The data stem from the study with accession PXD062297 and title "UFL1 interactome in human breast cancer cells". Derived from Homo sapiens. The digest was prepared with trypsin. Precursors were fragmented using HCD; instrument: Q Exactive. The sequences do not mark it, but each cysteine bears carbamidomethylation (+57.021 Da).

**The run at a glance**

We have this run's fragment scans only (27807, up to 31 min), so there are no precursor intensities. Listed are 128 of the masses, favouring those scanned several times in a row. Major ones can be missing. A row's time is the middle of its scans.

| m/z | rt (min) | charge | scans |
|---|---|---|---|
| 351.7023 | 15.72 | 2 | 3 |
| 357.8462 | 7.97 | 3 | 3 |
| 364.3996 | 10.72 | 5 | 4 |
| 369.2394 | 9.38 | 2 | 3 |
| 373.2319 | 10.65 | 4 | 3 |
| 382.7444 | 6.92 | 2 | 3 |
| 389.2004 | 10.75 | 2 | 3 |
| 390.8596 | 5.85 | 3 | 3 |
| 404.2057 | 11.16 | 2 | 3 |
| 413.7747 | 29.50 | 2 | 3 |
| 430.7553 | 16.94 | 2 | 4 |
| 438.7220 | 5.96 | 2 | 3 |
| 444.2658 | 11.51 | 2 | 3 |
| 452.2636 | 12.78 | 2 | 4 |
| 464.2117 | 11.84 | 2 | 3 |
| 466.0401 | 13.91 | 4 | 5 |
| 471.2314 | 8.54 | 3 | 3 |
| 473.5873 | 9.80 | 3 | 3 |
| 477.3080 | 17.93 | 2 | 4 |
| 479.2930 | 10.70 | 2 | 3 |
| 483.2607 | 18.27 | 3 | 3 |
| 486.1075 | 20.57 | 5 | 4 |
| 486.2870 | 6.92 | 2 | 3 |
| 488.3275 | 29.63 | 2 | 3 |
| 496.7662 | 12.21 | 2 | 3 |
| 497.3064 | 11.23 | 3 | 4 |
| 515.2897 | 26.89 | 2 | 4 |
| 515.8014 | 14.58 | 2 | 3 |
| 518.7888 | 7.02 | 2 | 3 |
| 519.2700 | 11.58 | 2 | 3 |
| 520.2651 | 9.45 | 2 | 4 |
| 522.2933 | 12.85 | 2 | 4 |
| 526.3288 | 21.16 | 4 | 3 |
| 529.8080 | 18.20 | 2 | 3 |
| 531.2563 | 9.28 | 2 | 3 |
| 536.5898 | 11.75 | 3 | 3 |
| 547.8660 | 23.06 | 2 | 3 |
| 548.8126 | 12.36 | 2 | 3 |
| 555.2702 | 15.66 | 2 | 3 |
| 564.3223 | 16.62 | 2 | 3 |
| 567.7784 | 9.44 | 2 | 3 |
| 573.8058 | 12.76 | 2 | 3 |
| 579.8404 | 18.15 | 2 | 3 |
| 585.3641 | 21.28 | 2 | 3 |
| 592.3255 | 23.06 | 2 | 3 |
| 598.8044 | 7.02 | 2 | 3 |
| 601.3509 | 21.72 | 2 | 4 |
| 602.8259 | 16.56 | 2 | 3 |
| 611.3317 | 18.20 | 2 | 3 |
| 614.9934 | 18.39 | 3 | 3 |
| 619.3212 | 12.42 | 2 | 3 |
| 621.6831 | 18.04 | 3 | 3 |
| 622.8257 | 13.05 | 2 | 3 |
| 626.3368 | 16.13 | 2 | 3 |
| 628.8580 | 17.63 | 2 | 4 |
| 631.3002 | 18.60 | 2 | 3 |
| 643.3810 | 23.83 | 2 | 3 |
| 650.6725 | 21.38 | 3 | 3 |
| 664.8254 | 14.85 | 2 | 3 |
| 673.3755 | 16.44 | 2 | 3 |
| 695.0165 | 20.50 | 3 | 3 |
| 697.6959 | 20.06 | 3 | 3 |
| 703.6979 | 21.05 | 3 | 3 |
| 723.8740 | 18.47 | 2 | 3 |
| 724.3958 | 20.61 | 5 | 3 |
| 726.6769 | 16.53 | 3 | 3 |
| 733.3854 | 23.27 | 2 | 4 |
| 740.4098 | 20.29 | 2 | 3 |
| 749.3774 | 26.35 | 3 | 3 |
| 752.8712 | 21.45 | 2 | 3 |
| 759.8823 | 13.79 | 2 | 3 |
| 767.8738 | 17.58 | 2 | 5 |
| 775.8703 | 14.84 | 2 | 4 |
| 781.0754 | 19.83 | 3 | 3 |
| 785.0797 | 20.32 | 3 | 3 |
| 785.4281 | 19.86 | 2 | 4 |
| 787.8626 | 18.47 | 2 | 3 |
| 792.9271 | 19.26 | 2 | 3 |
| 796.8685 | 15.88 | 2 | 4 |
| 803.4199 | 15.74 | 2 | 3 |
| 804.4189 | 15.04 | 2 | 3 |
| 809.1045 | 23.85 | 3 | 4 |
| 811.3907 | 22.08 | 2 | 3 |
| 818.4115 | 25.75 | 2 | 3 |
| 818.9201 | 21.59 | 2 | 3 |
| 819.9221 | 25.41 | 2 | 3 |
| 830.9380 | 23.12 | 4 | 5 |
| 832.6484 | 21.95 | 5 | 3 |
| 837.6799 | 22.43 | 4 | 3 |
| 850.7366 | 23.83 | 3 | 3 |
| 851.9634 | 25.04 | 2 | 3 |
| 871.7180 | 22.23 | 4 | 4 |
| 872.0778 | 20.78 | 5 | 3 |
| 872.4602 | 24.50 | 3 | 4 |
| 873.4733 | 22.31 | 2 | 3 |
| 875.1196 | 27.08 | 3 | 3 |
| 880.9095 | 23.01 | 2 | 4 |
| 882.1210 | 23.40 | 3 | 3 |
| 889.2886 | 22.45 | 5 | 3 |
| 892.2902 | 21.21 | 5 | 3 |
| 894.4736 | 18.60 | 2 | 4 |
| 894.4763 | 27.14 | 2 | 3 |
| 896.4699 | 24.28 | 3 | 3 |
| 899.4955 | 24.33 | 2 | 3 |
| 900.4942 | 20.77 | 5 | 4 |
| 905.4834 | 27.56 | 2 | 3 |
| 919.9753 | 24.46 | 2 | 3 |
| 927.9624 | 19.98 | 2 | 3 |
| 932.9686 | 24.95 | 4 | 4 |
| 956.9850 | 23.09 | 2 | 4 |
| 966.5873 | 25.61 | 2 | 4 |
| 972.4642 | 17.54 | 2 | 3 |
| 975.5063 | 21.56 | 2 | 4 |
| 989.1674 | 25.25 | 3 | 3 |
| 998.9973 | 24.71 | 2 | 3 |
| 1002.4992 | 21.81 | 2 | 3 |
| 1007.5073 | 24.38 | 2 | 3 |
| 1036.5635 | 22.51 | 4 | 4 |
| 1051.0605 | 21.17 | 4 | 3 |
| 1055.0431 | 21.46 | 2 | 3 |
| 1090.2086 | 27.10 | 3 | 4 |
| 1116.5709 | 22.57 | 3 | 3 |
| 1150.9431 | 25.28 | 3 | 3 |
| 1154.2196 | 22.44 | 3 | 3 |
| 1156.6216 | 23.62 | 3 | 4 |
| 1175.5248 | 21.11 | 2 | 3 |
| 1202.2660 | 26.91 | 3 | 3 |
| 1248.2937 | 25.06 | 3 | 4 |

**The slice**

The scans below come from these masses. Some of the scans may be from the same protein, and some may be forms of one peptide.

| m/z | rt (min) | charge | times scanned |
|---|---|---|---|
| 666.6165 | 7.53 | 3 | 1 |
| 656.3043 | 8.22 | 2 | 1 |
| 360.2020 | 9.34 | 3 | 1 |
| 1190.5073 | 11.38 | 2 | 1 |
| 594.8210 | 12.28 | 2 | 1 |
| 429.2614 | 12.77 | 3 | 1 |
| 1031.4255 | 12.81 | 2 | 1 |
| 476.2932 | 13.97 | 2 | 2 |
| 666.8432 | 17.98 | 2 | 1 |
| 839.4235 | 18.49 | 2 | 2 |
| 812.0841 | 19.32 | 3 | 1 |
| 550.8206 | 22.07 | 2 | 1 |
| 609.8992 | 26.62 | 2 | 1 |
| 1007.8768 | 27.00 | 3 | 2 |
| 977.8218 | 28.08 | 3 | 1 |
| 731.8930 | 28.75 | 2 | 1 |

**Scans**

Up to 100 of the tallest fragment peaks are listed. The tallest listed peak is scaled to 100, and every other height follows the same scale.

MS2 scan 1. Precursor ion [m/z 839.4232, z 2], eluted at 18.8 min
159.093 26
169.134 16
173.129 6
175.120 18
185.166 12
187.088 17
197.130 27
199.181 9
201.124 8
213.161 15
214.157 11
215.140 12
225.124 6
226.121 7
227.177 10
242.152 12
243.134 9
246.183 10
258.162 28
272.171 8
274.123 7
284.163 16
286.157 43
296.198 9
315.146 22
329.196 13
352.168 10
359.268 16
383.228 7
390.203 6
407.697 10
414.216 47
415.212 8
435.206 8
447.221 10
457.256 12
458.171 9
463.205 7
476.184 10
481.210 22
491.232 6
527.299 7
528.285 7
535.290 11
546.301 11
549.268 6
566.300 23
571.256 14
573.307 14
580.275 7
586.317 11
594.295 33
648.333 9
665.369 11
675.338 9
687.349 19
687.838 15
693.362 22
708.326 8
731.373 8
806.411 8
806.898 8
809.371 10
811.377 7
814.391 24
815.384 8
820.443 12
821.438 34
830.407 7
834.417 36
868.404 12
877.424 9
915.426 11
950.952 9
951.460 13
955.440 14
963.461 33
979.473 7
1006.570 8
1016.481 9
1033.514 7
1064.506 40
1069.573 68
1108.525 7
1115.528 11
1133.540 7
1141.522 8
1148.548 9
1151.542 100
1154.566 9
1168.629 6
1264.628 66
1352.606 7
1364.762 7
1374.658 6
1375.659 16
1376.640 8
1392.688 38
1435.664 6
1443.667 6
Fragment assignments: 1151.542 is y10; 1264.628 is y11; 414.216 is b3; 286.157 is b2; 1064.506 is y9; 1392.688 is y12; 834.417 is y7; 963.461 is y8; 258.162 is a2; 159.093 is immonium W; 687.349 is y6; 175.120 is y1; 1375.659 is y12-NH3; 687.838 is y12-H2O(2+); 329.196 is y3; 457.256 is y4; 272.171 is y2; 527.299 is b4; 1133.540 is y10-H2O
Best match: VWQLSTEFTEQGPR
Probability correct: 99%
Protein: Cytoplasmic dynein 2 intermediate chain 2 (DYNC2I2, Q96EX3)
Probably mixed in: LLSPVVPQISAPQSNK/2 at m/z 839.49, with 227.177 is b2; 573.307 is y5; 731.373 is y7; 1069.573 is y10; 1364.762 is y13

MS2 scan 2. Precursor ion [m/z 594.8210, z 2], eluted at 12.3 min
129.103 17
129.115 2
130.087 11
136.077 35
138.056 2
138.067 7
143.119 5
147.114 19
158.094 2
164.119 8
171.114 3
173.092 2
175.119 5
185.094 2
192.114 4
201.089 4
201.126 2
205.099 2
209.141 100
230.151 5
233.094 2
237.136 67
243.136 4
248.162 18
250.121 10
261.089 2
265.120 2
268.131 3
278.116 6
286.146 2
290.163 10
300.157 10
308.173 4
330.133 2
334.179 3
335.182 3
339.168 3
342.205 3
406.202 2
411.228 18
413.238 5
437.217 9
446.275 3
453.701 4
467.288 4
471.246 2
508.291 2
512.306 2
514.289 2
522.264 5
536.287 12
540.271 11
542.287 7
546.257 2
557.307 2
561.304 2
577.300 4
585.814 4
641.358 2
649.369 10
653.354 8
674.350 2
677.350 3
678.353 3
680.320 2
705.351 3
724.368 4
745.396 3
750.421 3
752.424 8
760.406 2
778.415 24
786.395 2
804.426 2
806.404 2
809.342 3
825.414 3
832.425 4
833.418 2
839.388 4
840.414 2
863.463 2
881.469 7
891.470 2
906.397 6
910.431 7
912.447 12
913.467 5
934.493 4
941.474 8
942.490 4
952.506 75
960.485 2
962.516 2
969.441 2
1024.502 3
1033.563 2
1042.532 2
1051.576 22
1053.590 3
Fragment assignments: 209.141 is a2; 952.506 is y8; 237.136 is b2; 136.077 is immonium Y; 778.415 is b7; 1051.576 is y9; 147.114 is y1; 248.162 is y2; 411.228 is y3; 129.103 is y1-H2O; 536.287 is b5; 540.271 is y4; 130.087 is y1-NH3; 649.369 is b6; 300.157 is internal-VAE; 290.163 is b3-H2O; 437.217 is b4; 653.354 is y5; 941.474 is b8; 752.424 is y6; 881.469 is y7; 143.119 is internal-VA-CO; 522.264 is y4-H2O; 230.151 is y2-H2O; 308.173 is b3; 585.814 is precursor-H2O(2+); 934.493 is y8-H2O; 201.089 is internal-AE; 243.136 is internal-LE; 171.114 is internal-VA; 342.205 is internal-EVL; 750.421 is a7; 406.202 is internal-LEY; 508.291 is a5; 760.406 is b7-H2O; 1042.532 is b9; 471.246 is b8(2+); 265.120 is internal-YT; 173.092 is internal-AE-CO; 863.463 is y7-H2O; 1033.563 is y9-H2O
Best match: HVAEVLEYTK
Probability correct: 99%
Protein: Eukaryotic translation initiation factor 2 subunit 1 (EIF2S1, P05198)

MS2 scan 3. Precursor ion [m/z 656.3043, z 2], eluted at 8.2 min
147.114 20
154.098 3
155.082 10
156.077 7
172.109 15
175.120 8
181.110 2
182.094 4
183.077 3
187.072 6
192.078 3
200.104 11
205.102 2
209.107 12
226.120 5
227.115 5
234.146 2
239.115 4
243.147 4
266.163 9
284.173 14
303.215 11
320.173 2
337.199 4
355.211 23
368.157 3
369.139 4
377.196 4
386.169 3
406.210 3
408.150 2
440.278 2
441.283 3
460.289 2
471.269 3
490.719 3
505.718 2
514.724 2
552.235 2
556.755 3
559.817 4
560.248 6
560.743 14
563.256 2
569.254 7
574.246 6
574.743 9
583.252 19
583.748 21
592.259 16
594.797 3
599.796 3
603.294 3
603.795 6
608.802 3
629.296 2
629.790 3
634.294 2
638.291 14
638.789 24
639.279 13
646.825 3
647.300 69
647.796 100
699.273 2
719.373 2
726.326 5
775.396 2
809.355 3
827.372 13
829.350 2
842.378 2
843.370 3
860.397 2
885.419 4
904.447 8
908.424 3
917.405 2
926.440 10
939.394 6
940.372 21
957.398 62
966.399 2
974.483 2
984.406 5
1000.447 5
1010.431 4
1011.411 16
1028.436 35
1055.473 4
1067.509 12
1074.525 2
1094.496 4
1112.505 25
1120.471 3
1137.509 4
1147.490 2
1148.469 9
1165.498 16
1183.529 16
Fragment assignments: 647.796 is precursor-NH3(2+); 647.300 is precursor-H2O(2+); 957.398 is b9; 1028.436 is b10; 1112.505 is y10; 355.211 is y3; 583.748 is b11(2+) 13C; 940.372 is b9-NH3; 147.114 is y1; 583.252 is b11(2+); 1011.411 is b10-NH3; 1165.498 is b11; 172.109 is a2; 284.173 is y2; 827.372 is y7; 209.107 is internal-AH; 200.104 is b2; 926.440 is y8; 1148.469 is b11-NH3; 266.163 is y2-H2O; 574.743 is b11-NH3(2+); 569.254 is b6-NH3; 187.072 is internal-GE; 939.394 is b9-H2O; 574.246 is b11-H2O(2+); 726.326 is y6; 1000.447 is a10; 1094.496 is y10-H2O; 182.094 is b2-H2O; 239.115 is b3-H2O; 369.139 is b4-NH3; 337.199 is y3-H2O; 1010.431 is b10-H2O; 809.355 is y7-H2O; 368.157 is b4-H2O; 386.169 is b4; 183.077 is b2-NH3; 908.424 is y8-H2O; 556.755 is y10(2+); 563.256 is y5; 1147.490 is b11-H2O; 181.110 is internal-AH-CO
Best match: QAGEVTYADAHK plus a sodium ion in place of a proton (+21.982 Da), site not determined
Probability correct: 90%
Protein: Serine/arginine-rich splicing factor 6 (SRSF6, Q13247) (or a close relative)

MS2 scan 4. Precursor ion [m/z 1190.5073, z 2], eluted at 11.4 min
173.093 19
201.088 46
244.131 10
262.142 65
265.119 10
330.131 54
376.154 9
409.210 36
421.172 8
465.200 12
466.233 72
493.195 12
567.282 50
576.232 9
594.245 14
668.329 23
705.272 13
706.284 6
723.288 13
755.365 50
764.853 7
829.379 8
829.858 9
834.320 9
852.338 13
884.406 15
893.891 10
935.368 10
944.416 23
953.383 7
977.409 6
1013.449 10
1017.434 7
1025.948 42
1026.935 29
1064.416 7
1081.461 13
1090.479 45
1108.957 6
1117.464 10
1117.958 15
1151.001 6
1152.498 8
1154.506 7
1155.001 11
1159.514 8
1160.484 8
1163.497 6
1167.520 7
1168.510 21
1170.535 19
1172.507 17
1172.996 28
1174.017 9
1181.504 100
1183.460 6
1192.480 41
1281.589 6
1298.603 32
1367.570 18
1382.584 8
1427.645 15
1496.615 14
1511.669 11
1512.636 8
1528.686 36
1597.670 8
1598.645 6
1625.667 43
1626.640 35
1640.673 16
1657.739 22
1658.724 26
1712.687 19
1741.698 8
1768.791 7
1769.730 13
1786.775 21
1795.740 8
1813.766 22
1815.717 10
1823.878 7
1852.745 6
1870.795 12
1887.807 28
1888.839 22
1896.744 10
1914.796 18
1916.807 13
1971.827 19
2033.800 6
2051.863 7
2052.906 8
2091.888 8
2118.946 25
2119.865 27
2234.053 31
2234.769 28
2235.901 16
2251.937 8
Fragment assignments: 1181.504 is precursor-H2O(2+); 466.233 is y4; 262.142 is y2; 330.131 is b3; 755.365 is y7; 567.282 is y5; 201.088 is b2; 1090.479 is y18(2+); 1625.667 is b13; 1025.948 is y17(2+); 1528.686 is y13; 409.210 is y3; 1298.603 is y11; 1887.807 is y16; 944.416 is y16(2+); 668.329 is y6; 1657.739 is y14; 1786.775 is y15; 1971.827 is b17; 1712.687 is b14; 173.093 is a2; 1914.796 is b16; 1367.570 is b11; 1427.645 is y12; 1117.958 is b19(2+) 13C; 884.406 is y8; 1496.615 is b12; 594.245 is b5; 1769.730 is y15-NH3; 723.288 is b6; 1081.461 is y18-H2O(2+); 705.272 is b6-H2O; 852.338 is b7; 493.195 is b4; 465.200 is a4; 1870.795 is y16-NH3; 1155.001 is y19(2+); 1511.669 is y13-NH3; 935.368 is b8-H2O; 265.119 is internal-YT; 1013.449 is y9; 244.131 is y2-H2O; 1117.464 is b19(2+); 893.891 is y15(2+); 834.320 is b7-H2O; 576.232 is b5-H2O; 829.379 is y14(2+); 1597.670 is a13; 421.172 is internal-TGFD; 1795.740 is b15-H2O; 1768.791 is y15-H2O; 953.383 is b8; 764.853 is y13(2+); 1064.416 is b9-H2O; 1017.434 is y17-NH3(2+); 1108.957 is b19-NH3(2+); 1281.589 is y11-NH3; 977.409 is b17-H2O(2+)
Best match: AEEYTEETEEREESTTGFDK
Probability correct: 99%
Protein: Thyroid hormone receptor-associated protein 3 (THRAP3, Q9Y2W1)

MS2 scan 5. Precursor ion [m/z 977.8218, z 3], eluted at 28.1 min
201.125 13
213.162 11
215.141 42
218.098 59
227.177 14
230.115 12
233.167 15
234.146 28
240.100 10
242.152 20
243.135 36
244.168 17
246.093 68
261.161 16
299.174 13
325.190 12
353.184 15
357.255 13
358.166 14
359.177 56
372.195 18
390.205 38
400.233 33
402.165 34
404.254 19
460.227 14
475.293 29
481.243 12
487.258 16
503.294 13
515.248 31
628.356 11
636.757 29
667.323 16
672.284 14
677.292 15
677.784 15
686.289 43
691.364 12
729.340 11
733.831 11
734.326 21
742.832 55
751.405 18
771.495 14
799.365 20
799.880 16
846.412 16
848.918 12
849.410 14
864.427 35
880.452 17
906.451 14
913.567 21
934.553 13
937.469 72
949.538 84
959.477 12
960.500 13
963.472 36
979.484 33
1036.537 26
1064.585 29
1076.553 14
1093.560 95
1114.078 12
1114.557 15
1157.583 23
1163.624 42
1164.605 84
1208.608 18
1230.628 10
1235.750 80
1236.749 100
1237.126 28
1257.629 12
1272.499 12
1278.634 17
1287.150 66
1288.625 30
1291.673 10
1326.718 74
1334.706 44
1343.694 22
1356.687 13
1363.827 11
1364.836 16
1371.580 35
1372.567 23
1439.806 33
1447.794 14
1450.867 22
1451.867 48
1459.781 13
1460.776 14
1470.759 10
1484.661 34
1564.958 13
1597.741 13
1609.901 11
Fragment assignments: 963.472 is y8; 400.233 is y3; 667.323 is b5; 353.184 is b3; 1460.776 is y13-NH3 13C; 906.451 is y7; 1076.553 is y9; 1459.781 is y13-NH3; 691.364 is y5; 325.190 is a3; 481.243 is b4; 240.100 is b2
Best match: (-17.03)-QQIQWENNGQVFSLLSLGSQYQPQR
Probability correct: 90%
Protein: Protein-lysine 6-oxidase (LOX, P28300)
Probably mixed in: EIFLSQPILLELEAPLK/2 at m/z 977.08, with 243.135 is b2; 357.255 is y3; 390.205 is b3; 503.294 is b4; 1363.827 is y12; 1450.867 is y13

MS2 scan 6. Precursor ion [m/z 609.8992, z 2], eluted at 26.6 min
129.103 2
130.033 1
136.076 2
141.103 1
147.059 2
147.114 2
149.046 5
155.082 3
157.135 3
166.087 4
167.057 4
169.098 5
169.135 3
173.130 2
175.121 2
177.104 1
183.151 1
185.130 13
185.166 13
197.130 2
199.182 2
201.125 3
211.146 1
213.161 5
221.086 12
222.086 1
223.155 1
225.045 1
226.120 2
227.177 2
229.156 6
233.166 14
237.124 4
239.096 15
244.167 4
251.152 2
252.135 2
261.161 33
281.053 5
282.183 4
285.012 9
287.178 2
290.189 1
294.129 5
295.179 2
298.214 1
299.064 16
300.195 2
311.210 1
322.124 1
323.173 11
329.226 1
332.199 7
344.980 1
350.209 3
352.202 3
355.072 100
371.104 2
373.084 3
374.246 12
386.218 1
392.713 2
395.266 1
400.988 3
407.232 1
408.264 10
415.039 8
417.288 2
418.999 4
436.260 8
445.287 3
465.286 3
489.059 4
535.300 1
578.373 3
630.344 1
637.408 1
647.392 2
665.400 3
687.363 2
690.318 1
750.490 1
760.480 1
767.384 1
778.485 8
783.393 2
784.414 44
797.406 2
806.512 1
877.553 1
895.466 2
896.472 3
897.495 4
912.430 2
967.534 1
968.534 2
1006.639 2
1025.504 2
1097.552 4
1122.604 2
Fragment assignments: 185.166 is a2; 229.156 is y2; 213.161 is b2; 282.183 is b3-H2O; 300.195 is b3; 1006.639 is y9; 395.266 is b4-H2O; 211.146 is y2-H2O; 877.553 is b8; 806.512 is y7
Best match: VISLLLTHLPL
Probability correct: 50%
Protein: Protein Smaug homolog 1 (SAMD4A, Q9UPU9), if the peptide is right

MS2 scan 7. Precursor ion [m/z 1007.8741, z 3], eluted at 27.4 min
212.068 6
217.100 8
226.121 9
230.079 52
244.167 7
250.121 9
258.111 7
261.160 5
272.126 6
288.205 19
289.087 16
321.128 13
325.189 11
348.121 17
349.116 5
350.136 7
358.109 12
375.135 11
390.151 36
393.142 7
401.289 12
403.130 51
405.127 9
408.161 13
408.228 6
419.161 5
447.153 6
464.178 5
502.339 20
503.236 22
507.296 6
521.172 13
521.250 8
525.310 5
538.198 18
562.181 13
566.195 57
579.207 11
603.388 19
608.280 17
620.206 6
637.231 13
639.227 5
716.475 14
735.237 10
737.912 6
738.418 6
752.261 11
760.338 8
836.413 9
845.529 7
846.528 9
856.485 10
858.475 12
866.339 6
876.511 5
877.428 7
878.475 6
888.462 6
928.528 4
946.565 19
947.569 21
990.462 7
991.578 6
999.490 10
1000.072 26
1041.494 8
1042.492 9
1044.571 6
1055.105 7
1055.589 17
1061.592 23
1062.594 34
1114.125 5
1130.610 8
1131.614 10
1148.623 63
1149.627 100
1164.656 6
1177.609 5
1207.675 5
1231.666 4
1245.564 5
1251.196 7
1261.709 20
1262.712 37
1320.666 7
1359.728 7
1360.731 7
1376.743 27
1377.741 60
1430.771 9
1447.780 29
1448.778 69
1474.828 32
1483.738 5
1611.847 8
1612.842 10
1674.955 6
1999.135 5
Fragment assignments: 390.151 is b3-H2O; 1474.828 is y13; 1000.072 is y18(2+); 503.236 is b4-H2O; 608.280 is b5; 1055.589 is y19-NH3(2+); 321.128 is b2; 408.161 is b3; 325.189 is internal-VQP; 521.250 is b4; 1360.731 is y12-NH3; 244.167 is y2; 877.428 is b8-H2O; 1251.196 is y23(2+); 1055.105 is y19-H2O(2+); 1674.955 is y15; 738.418 is y13(2+) 13C; 737.912 is y13(2+); 1999.135 is y18; 1207.675 is y22(2+); 525.310 is internal-PQVTV
Best match: (+42.01)-MFSLSSTVQPQVTVPLSHLINAFHTPK
Probability correct: 90%
Protein: ATP-dependent zinc metalloprotease YME1L1 (YME1L1, Q96TA2)

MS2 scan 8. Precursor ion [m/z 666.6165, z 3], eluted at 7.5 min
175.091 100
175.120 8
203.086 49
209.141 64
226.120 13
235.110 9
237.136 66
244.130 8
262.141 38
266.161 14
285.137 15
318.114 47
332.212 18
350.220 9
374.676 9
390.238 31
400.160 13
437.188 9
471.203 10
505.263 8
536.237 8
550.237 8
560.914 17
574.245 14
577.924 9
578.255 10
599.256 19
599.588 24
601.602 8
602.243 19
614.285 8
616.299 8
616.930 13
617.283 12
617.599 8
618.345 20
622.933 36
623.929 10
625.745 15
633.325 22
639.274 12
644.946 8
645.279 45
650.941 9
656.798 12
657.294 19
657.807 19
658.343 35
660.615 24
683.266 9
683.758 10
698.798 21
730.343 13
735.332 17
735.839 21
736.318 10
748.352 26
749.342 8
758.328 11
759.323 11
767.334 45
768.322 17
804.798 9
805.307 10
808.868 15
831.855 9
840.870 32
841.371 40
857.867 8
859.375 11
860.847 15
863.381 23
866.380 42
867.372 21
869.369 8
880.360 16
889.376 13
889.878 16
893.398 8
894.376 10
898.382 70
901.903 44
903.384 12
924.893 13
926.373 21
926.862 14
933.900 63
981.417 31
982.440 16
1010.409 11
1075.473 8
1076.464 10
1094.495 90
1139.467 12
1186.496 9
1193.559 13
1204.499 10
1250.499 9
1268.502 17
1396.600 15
Fragment assignments: 175.091 is a2; 898.382 is y14(2+); 933.900 is y15(2+); 203.086 is b2; 318.114 is b3; 645.279 is precursor-CH4SO(3+); 767.334 is y12(2+); 901.903 is y15-CH4SO(2+); 866.380 is y14-CH4SO(2+); 841.371 is b7-H2O; 262.141 is y2; 622.933 is y15(3+); 840.870 is y13(2+); 390.238 is y3; 748.352 is y6; 599.588 is y14(3+) 13C; 660.615 is precursor-H2O(3+); 863.381 is y7; 633.325 is y5; 926.373 is b15(2+); 698.798 is y11(2+); 735.839 is y12-CH4SO(2+) 13C; 602.243 is b5; 599.256 is y14(3+); 735.332 is y12-CH4SO(2+); 560.914 is y13(3+); 1268.502 is y10; 889.878 is y14-NH3(2+); 285.137 is internal-FH; 808.868 is y13-CH4SO(2+); 1396.600 is y11; 625.745 is b10(2+); 266.161 is internal-HK; 574.245 is a5; 924.893 is y15-H2O(2+); 889.376 is y14-H2O(2+); 730.343 is b6; 1139.467 is y9; 1010.409 is y8; 859.375 is b7; 758.328 is y12-H2O(2+); 1204.499 is y10-CH4SO; 471.203 is internal-ADFH; 374.676 is y6(2+); 804.798 is b13(2+); 1250.499 is b10; 1186.496 is b10-CH4SO; 683.266 is b11(2+); 831.855 is y13-H2O(2+); 505.263 is y4; 616.299 is y5-NH3; 244.130 is y2-H2O
Best match: MADFHKEEM(+15.99)DDQDKDK
Probability correct: 99%
Protein: Thyroid hormone receptor-associated protein 3 (THRAP3, Q9Y2W1)

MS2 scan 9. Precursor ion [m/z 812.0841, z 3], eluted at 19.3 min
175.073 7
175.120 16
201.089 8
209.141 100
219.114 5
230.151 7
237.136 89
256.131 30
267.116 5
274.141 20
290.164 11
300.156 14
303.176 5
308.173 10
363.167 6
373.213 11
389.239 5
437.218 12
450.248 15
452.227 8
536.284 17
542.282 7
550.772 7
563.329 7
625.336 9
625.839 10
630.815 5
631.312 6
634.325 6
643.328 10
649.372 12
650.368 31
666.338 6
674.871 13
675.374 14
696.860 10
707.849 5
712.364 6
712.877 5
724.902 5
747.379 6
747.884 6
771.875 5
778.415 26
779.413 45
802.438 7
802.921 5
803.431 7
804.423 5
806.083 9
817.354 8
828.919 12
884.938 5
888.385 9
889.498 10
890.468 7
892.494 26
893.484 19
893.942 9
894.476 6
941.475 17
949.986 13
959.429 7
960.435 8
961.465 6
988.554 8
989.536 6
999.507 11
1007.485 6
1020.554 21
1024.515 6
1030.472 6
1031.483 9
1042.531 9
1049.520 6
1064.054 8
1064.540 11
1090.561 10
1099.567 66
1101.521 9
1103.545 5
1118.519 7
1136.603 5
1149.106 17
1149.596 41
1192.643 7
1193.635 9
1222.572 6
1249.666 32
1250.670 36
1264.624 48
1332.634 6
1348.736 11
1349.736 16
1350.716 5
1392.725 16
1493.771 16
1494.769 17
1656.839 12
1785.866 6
Compared with scan 2, the neutral mass is about 1245.60 Da heavier. Shared peaks include scan 2's b2, b3, b4, b5, b6, b7, b8 and b9. Moved by the same mass: that scan's y1 to 1392.725 (y11 here), y2 to 1493.771 (y12 here), y3 to 1656.839 (y13 here), y4 to 1785.866 (y14 here).
Fragment assignments: 209.141 is a2; 237.136 is b2; 1099.567 is y18(2+); 1264.624 is y10; 779.413 is y6; 1149.596 is y9; 650.368 is y5; 892.494 is y7; 778.415 is b7; 1020.554 is y8; 536.284 is b5; 941.475 is b8; 1494.769 is y12 13C; 1149.106 is y19(2+); 1392.725 is y11; 175.120 is y1; 1493.771 is y12; 450.248 is y3; 300.156 is internal-VAE; 949.986 is y15(2+); 828.919 is y13(2+); 649.372 is b6; 437.218 is b4; 1656.839 is y13; 999.507 is y16(2+); 290.164 is b3-H2O; 643.328 is b11(2+); 308.173 is b3; 696.860 is y11(2+); 1090.561 is y18-H2O(2+); 1042.531 is b9; 806.083 is precursor-H2O(3+); 201.089 is internal-AE; 1064.054 is y17(2+); 230.151 is internal-TK; 563.329 is y4; 747.884 is y12(2+) 13C; 1024.515 is b9-H2O; 747.379 is y12(2+); 1785.866 is y14; 634.325 is b11-H2O(2+); 219.114 is b4(2+); 884.938 is y14-NH3(2+); 707.849 is b12(2+); 771.875 is b13(2+); 303.176 is y2
Best match: HVAEVLEYTKDEQLESLFQR
Probability correct: 99%
Protein: Eukaryotic translation initiation factor 2 subunit 1 (EIF2S1, P05198)
Probably mixed in: SSVVGGFVSHYLLEK/2 at m/z 811.44, with 175.073 is b2; 274.141 is b3; 373.213 is b4; 389.239 is y3; 988.554 is y8; 1192.643 is y10; 1249.666 is y11; 1348.736 is y12

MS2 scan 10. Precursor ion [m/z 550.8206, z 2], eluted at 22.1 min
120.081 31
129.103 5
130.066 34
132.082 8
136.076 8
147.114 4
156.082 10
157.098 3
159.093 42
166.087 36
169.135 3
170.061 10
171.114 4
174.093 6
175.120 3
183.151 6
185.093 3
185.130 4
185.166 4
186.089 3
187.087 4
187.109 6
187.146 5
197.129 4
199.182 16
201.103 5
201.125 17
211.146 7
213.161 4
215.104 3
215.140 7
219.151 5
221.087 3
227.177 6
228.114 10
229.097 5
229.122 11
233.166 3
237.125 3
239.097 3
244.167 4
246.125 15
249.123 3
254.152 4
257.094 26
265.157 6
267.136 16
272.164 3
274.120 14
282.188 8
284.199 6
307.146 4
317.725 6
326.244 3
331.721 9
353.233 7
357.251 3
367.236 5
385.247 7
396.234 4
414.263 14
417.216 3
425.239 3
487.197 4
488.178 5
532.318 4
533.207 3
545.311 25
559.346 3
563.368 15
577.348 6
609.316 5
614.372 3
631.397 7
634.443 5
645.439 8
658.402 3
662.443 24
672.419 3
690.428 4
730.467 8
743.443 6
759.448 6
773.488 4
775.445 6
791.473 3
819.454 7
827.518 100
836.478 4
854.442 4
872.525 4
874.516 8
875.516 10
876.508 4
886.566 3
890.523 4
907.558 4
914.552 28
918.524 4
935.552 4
Fragment assignments: 827.518 is y7; 159.093 is immonium W; 166.087 is y1; 120.081 is immonium F; 914.552 is y8; 662.443 is internal-PVRPLV; 246.125 is a2; 563.368 is internal-PVRPL; 274.120 is b2; 414.263 is y7(2+); 730.467 is y6; 819.454 is b7-NH3; 353.233 is internal-PVR; 631.397 is y5; 265.157 is y2; 609.316 is b5-NH3; 935.552 is b8; 907.558 is a8; 836.478 is b7; 918.524 is b8-NH3; 614.372 is y5-NH3
Best match: WSPVRPLVF
Probability correct: 99%
Protein: Cytoplasmic dynein 2 intermediate chain 2 (DYNC2I2, Q96EX3)

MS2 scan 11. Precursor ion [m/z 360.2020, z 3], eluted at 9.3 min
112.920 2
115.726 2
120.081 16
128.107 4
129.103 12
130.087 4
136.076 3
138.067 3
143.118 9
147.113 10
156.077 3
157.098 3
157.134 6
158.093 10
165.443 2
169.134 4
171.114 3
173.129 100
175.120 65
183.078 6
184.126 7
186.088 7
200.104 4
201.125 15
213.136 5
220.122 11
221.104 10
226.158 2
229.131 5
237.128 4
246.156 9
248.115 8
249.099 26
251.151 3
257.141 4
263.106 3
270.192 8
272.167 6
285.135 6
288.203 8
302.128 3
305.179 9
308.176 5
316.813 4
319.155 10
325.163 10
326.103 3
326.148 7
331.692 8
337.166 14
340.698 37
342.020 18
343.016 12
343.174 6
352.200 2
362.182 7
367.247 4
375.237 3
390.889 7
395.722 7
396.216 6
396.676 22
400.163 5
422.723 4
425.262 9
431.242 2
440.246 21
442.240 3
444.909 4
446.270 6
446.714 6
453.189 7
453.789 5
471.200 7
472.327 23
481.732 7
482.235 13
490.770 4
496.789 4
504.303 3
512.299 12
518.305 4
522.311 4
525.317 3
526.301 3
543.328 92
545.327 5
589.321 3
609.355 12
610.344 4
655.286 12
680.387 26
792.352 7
Fragment assignments: -
Best match: no confident match

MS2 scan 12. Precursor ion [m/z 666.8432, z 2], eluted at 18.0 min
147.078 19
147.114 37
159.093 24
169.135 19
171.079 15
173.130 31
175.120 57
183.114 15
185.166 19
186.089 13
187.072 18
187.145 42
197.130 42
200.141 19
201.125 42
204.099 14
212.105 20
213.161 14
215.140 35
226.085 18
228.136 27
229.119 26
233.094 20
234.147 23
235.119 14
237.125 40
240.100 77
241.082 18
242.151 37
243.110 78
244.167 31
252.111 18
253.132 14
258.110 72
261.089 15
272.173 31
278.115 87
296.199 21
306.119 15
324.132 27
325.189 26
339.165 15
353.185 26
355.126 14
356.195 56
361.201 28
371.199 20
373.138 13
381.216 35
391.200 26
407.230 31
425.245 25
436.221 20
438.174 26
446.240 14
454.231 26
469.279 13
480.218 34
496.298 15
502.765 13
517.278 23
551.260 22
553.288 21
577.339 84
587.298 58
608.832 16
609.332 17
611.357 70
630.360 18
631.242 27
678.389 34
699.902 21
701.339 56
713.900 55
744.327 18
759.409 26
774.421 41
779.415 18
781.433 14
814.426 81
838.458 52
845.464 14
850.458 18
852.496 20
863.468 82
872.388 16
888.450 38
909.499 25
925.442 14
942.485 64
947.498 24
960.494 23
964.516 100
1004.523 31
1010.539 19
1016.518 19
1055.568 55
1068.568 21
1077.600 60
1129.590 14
Fragment assignments: 278.115 is b2; 814.426 is y6; 942.485 is y7; 587.298 is y4; 175.120 is y1; 701.339 is y5; 1055.568 is y8; 361.201 is y2; 391.200 is b3; 159.093 is immonium W; 261.089 is b2-NH3
Best match: YNLQLNPEWR
Probability correct: 99%
Protein: PIH1 domain-containing protein 1 (PIH1D1, Q9NWS0)

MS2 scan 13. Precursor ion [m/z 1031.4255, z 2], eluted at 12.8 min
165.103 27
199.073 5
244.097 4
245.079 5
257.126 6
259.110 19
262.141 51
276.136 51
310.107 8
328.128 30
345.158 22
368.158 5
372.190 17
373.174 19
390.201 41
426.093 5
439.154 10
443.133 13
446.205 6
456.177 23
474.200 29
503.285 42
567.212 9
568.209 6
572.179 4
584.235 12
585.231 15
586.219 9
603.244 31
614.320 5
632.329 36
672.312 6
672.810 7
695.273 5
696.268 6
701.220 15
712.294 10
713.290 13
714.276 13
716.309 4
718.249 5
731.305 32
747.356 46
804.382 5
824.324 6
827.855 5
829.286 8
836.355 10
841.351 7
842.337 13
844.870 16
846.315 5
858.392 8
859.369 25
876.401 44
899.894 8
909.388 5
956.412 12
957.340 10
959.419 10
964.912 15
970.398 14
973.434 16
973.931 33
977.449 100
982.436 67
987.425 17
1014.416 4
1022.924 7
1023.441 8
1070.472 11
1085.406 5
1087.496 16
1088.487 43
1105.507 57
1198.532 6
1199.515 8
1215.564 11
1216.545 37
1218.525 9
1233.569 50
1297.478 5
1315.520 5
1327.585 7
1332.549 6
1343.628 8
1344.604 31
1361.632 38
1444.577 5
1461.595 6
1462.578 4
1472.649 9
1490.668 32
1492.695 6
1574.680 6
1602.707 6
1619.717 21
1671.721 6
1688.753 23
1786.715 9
Fragment assignments: -
Best match: none found

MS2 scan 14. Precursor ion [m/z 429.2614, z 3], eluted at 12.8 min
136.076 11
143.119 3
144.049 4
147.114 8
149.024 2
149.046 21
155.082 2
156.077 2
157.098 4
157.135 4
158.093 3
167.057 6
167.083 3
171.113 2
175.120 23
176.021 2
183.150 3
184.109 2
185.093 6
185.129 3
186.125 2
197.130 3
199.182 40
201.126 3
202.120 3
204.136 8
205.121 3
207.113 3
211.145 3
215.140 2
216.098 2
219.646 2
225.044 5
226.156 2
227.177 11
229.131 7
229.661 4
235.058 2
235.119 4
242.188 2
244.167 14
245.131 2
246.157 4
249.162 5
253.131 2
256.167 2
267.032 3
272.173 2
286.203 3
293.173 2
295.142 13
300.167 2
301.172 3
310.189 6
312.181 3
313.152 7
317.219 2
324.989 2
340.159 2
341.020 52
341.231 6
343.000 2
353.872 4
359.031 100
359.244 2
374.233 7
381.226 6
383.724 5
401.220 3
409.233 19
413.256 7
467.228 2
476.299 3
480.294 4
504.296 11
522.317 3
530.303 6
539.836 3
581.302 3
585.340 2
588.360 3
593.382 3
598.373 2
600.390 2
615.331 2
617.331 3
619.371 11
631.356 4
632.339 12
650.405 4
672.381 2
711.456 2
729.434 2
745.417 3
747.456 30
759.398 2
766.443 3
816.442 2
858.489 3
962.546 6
Fragment assignments: 199.182 is a2; 175.120 is y1; 227.177 is b2; 530.303 is y9(2+); 353.872 is y9(3+); 158.093 is y1-NH3; 186.125 is y3(2+); 711.456 is y6; 272.173 is y2; 598.373 is y5
Best match: LLNFSINLVPR
Probability correct: 90%
Protein: Minichromosome maintenance domain-containing protein 2 (MCMDC2, Q4G0Z9)

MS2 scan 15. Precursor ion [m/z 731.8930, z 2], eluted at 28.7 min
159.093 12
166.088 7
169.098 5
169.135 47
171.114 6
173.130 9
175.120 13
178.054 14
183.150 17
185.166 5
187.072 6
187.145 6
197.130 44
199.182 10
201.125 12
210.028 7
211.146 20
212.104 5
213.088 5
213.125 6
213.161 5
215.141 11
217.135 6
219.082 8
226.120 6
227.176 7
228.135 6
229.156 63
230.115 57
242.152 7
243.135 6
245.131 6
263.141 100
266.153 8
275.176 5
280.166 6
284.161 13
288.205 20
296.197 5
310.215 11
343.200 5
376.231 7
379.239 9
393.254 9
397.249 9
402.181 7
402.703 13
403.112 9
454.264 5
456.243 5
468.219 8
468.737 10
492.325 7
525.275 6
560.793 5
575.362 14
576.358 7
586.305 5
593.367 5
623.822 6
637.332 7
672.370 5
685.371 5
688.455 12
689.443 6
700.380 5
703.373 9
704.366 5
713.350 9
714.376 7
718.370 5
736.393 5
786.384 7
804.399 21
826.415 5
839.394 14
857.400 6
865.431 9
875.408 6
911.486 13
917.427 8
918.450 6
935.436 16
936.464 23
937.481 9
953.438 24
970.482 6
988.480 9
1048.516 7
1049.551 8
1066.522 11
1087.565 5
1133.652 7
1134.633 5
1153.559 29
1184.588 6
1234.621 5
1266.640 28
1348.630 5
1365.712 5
Fragment assignments: 169.135 is a2; 197.130 is b2; 1153.559 is y10; 1266.640 is y11; 953.438 is y8; 288.205 is y2; 935.436 is y8-H2O; 839.394 is y7; 175.120 is y1; 1066.522 is y9; 310.215 is b3; 379.239 is b4-H2O; 397.249 is b4; 468.219 is y8-H2O(2+); 492.325 is b5-H2O; 637.332 is y5; 1048.516 is y9-H2O; 1365.712 is y12
Best match: PVLSINSDFSDLR
Probability correct: 90%
Protein: Cell division cycle protein 23 homolog (CDC23, Q9UJX2)

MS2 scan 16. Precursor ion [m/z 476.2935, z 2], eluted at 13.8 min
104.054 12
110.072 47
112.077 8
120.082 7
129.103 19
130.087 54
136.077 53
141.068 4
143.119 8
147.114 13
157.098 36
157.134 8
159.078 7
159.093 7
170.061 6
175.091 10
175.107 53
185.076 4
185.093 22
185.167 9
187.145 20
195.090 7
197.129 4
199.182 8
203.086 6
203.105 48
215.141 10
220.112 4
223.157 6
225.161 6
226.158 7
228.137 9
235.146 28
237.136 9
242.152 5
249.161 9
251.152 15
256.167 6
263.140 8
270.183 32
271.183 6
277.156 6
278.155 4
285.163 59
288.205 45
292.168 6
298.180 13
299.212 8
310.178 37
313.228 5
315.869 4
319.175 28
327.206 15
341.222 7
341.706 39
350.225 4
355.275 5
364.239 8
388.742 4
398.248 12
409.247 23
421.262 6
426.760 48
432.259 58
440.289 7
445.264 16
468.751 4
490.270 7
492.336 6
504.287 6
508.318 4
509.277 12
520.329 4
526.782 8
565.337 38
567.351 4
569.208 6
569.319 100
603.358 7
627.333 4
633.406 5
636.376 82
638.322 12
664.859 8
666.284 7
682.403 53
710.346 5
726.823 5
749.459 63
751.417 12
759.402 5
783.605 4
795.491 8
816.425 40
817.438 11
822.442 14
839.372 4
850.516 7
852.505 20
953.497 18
Fragment assignments: 569.319 is y5; 285.163 is y5(2+); 432.259 is y4; 682.403 is y6; 426.760 is y8(2+); 110.072 is immonium H; 341.706 is y6(2+); 157.098 is b2; 270.183 is b3; 319.175 is y3; 852.505 is y8; 129.103 is a2; 398.248 is y7(2+); 795.491 is y7; 364.239 is internal-ILH; 492.336 is a5; 421.262 is internal-GILH; 633.406 is b6; 520.329 is b5
Best match: VGILHLGSR
Probability correct: 99%
Protein: X antigen family member 1 (XAGE1A, Q9HD64)

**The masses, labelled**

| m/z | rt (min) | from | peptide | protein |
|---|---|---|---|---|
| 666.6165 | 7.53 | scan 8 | MADFHKEEM(+15.99)DDQDKDK | THRAP3 |
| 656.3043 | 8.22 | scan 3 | QAGEVTYADAHK with a sodium ion in place of a proton (+21.982 Da) (unlocalised) | SRSF6 (or a close relative) |
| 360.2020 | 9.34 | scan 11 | unknown | - |
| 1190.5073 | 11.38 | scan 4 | AEEYTEETEEREESTTGFDK | THRAP3 |
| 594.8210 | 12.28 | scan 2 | HVAEVLEYTK | EIF2S1 |
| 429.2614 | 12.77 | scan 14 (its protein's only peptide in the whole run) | LLNFSINLVPR | MCMDC2 (rests on one peptide) |
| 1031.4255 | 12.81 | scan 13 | unknown | - |
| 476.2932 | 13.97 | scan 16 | VGILHLGSR | XAGE1A |
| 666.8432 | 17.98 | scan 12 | YNLQLNPEWR | PIH1D1 |
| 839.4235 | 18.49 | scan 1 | VWQLSTEFTEQGPR | DYNC2I2 |
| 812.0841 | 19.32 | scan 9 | HVAEVLEYTKDEQLESLFQR | EIF2S1 |
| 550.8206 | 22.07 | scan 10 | WSPVRPLVF | DYNC2I2 |
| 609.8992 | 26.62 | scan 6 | VISLLLTHLPL (uncertain) | SAMD4A, if the peptide is right |
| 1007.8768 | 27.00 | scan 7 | (+42.01)-MFSLSSTVQPQVTVPLSHLINAFHTPK | YME1L1 |
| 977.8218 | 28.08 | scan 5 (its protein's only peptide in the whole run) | (-17.03)-QQIQWENNGQVFSLLSLGSQYQPQR | LOX (rests on one peptide) |
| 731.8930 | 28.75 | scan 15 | PVLSINSDFSDLR | CDC23 |

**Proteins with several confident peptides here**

- Scans 1 and 10: 2 peptides of Cytoplasmic dynein 2 intermediate chain 2 (DYNC2I2, Q96EX3). These scans cover residues 443-451 and 509-522 of its 536 residues.
- Scans 2 and 9: 2 peptides of Eukaryotic translation initiation factor 2 subunit 1 (EIF2S1, P05198). These scans cover residues 114-133 of its 315 residues.
- Scans 4 and 8: 2 peptides of Thyroid hormone receptor-associated protein 3 (THRAP3, Q9Y2W1). These scans cover residues 422-437 and 792-811 of its 955 residues.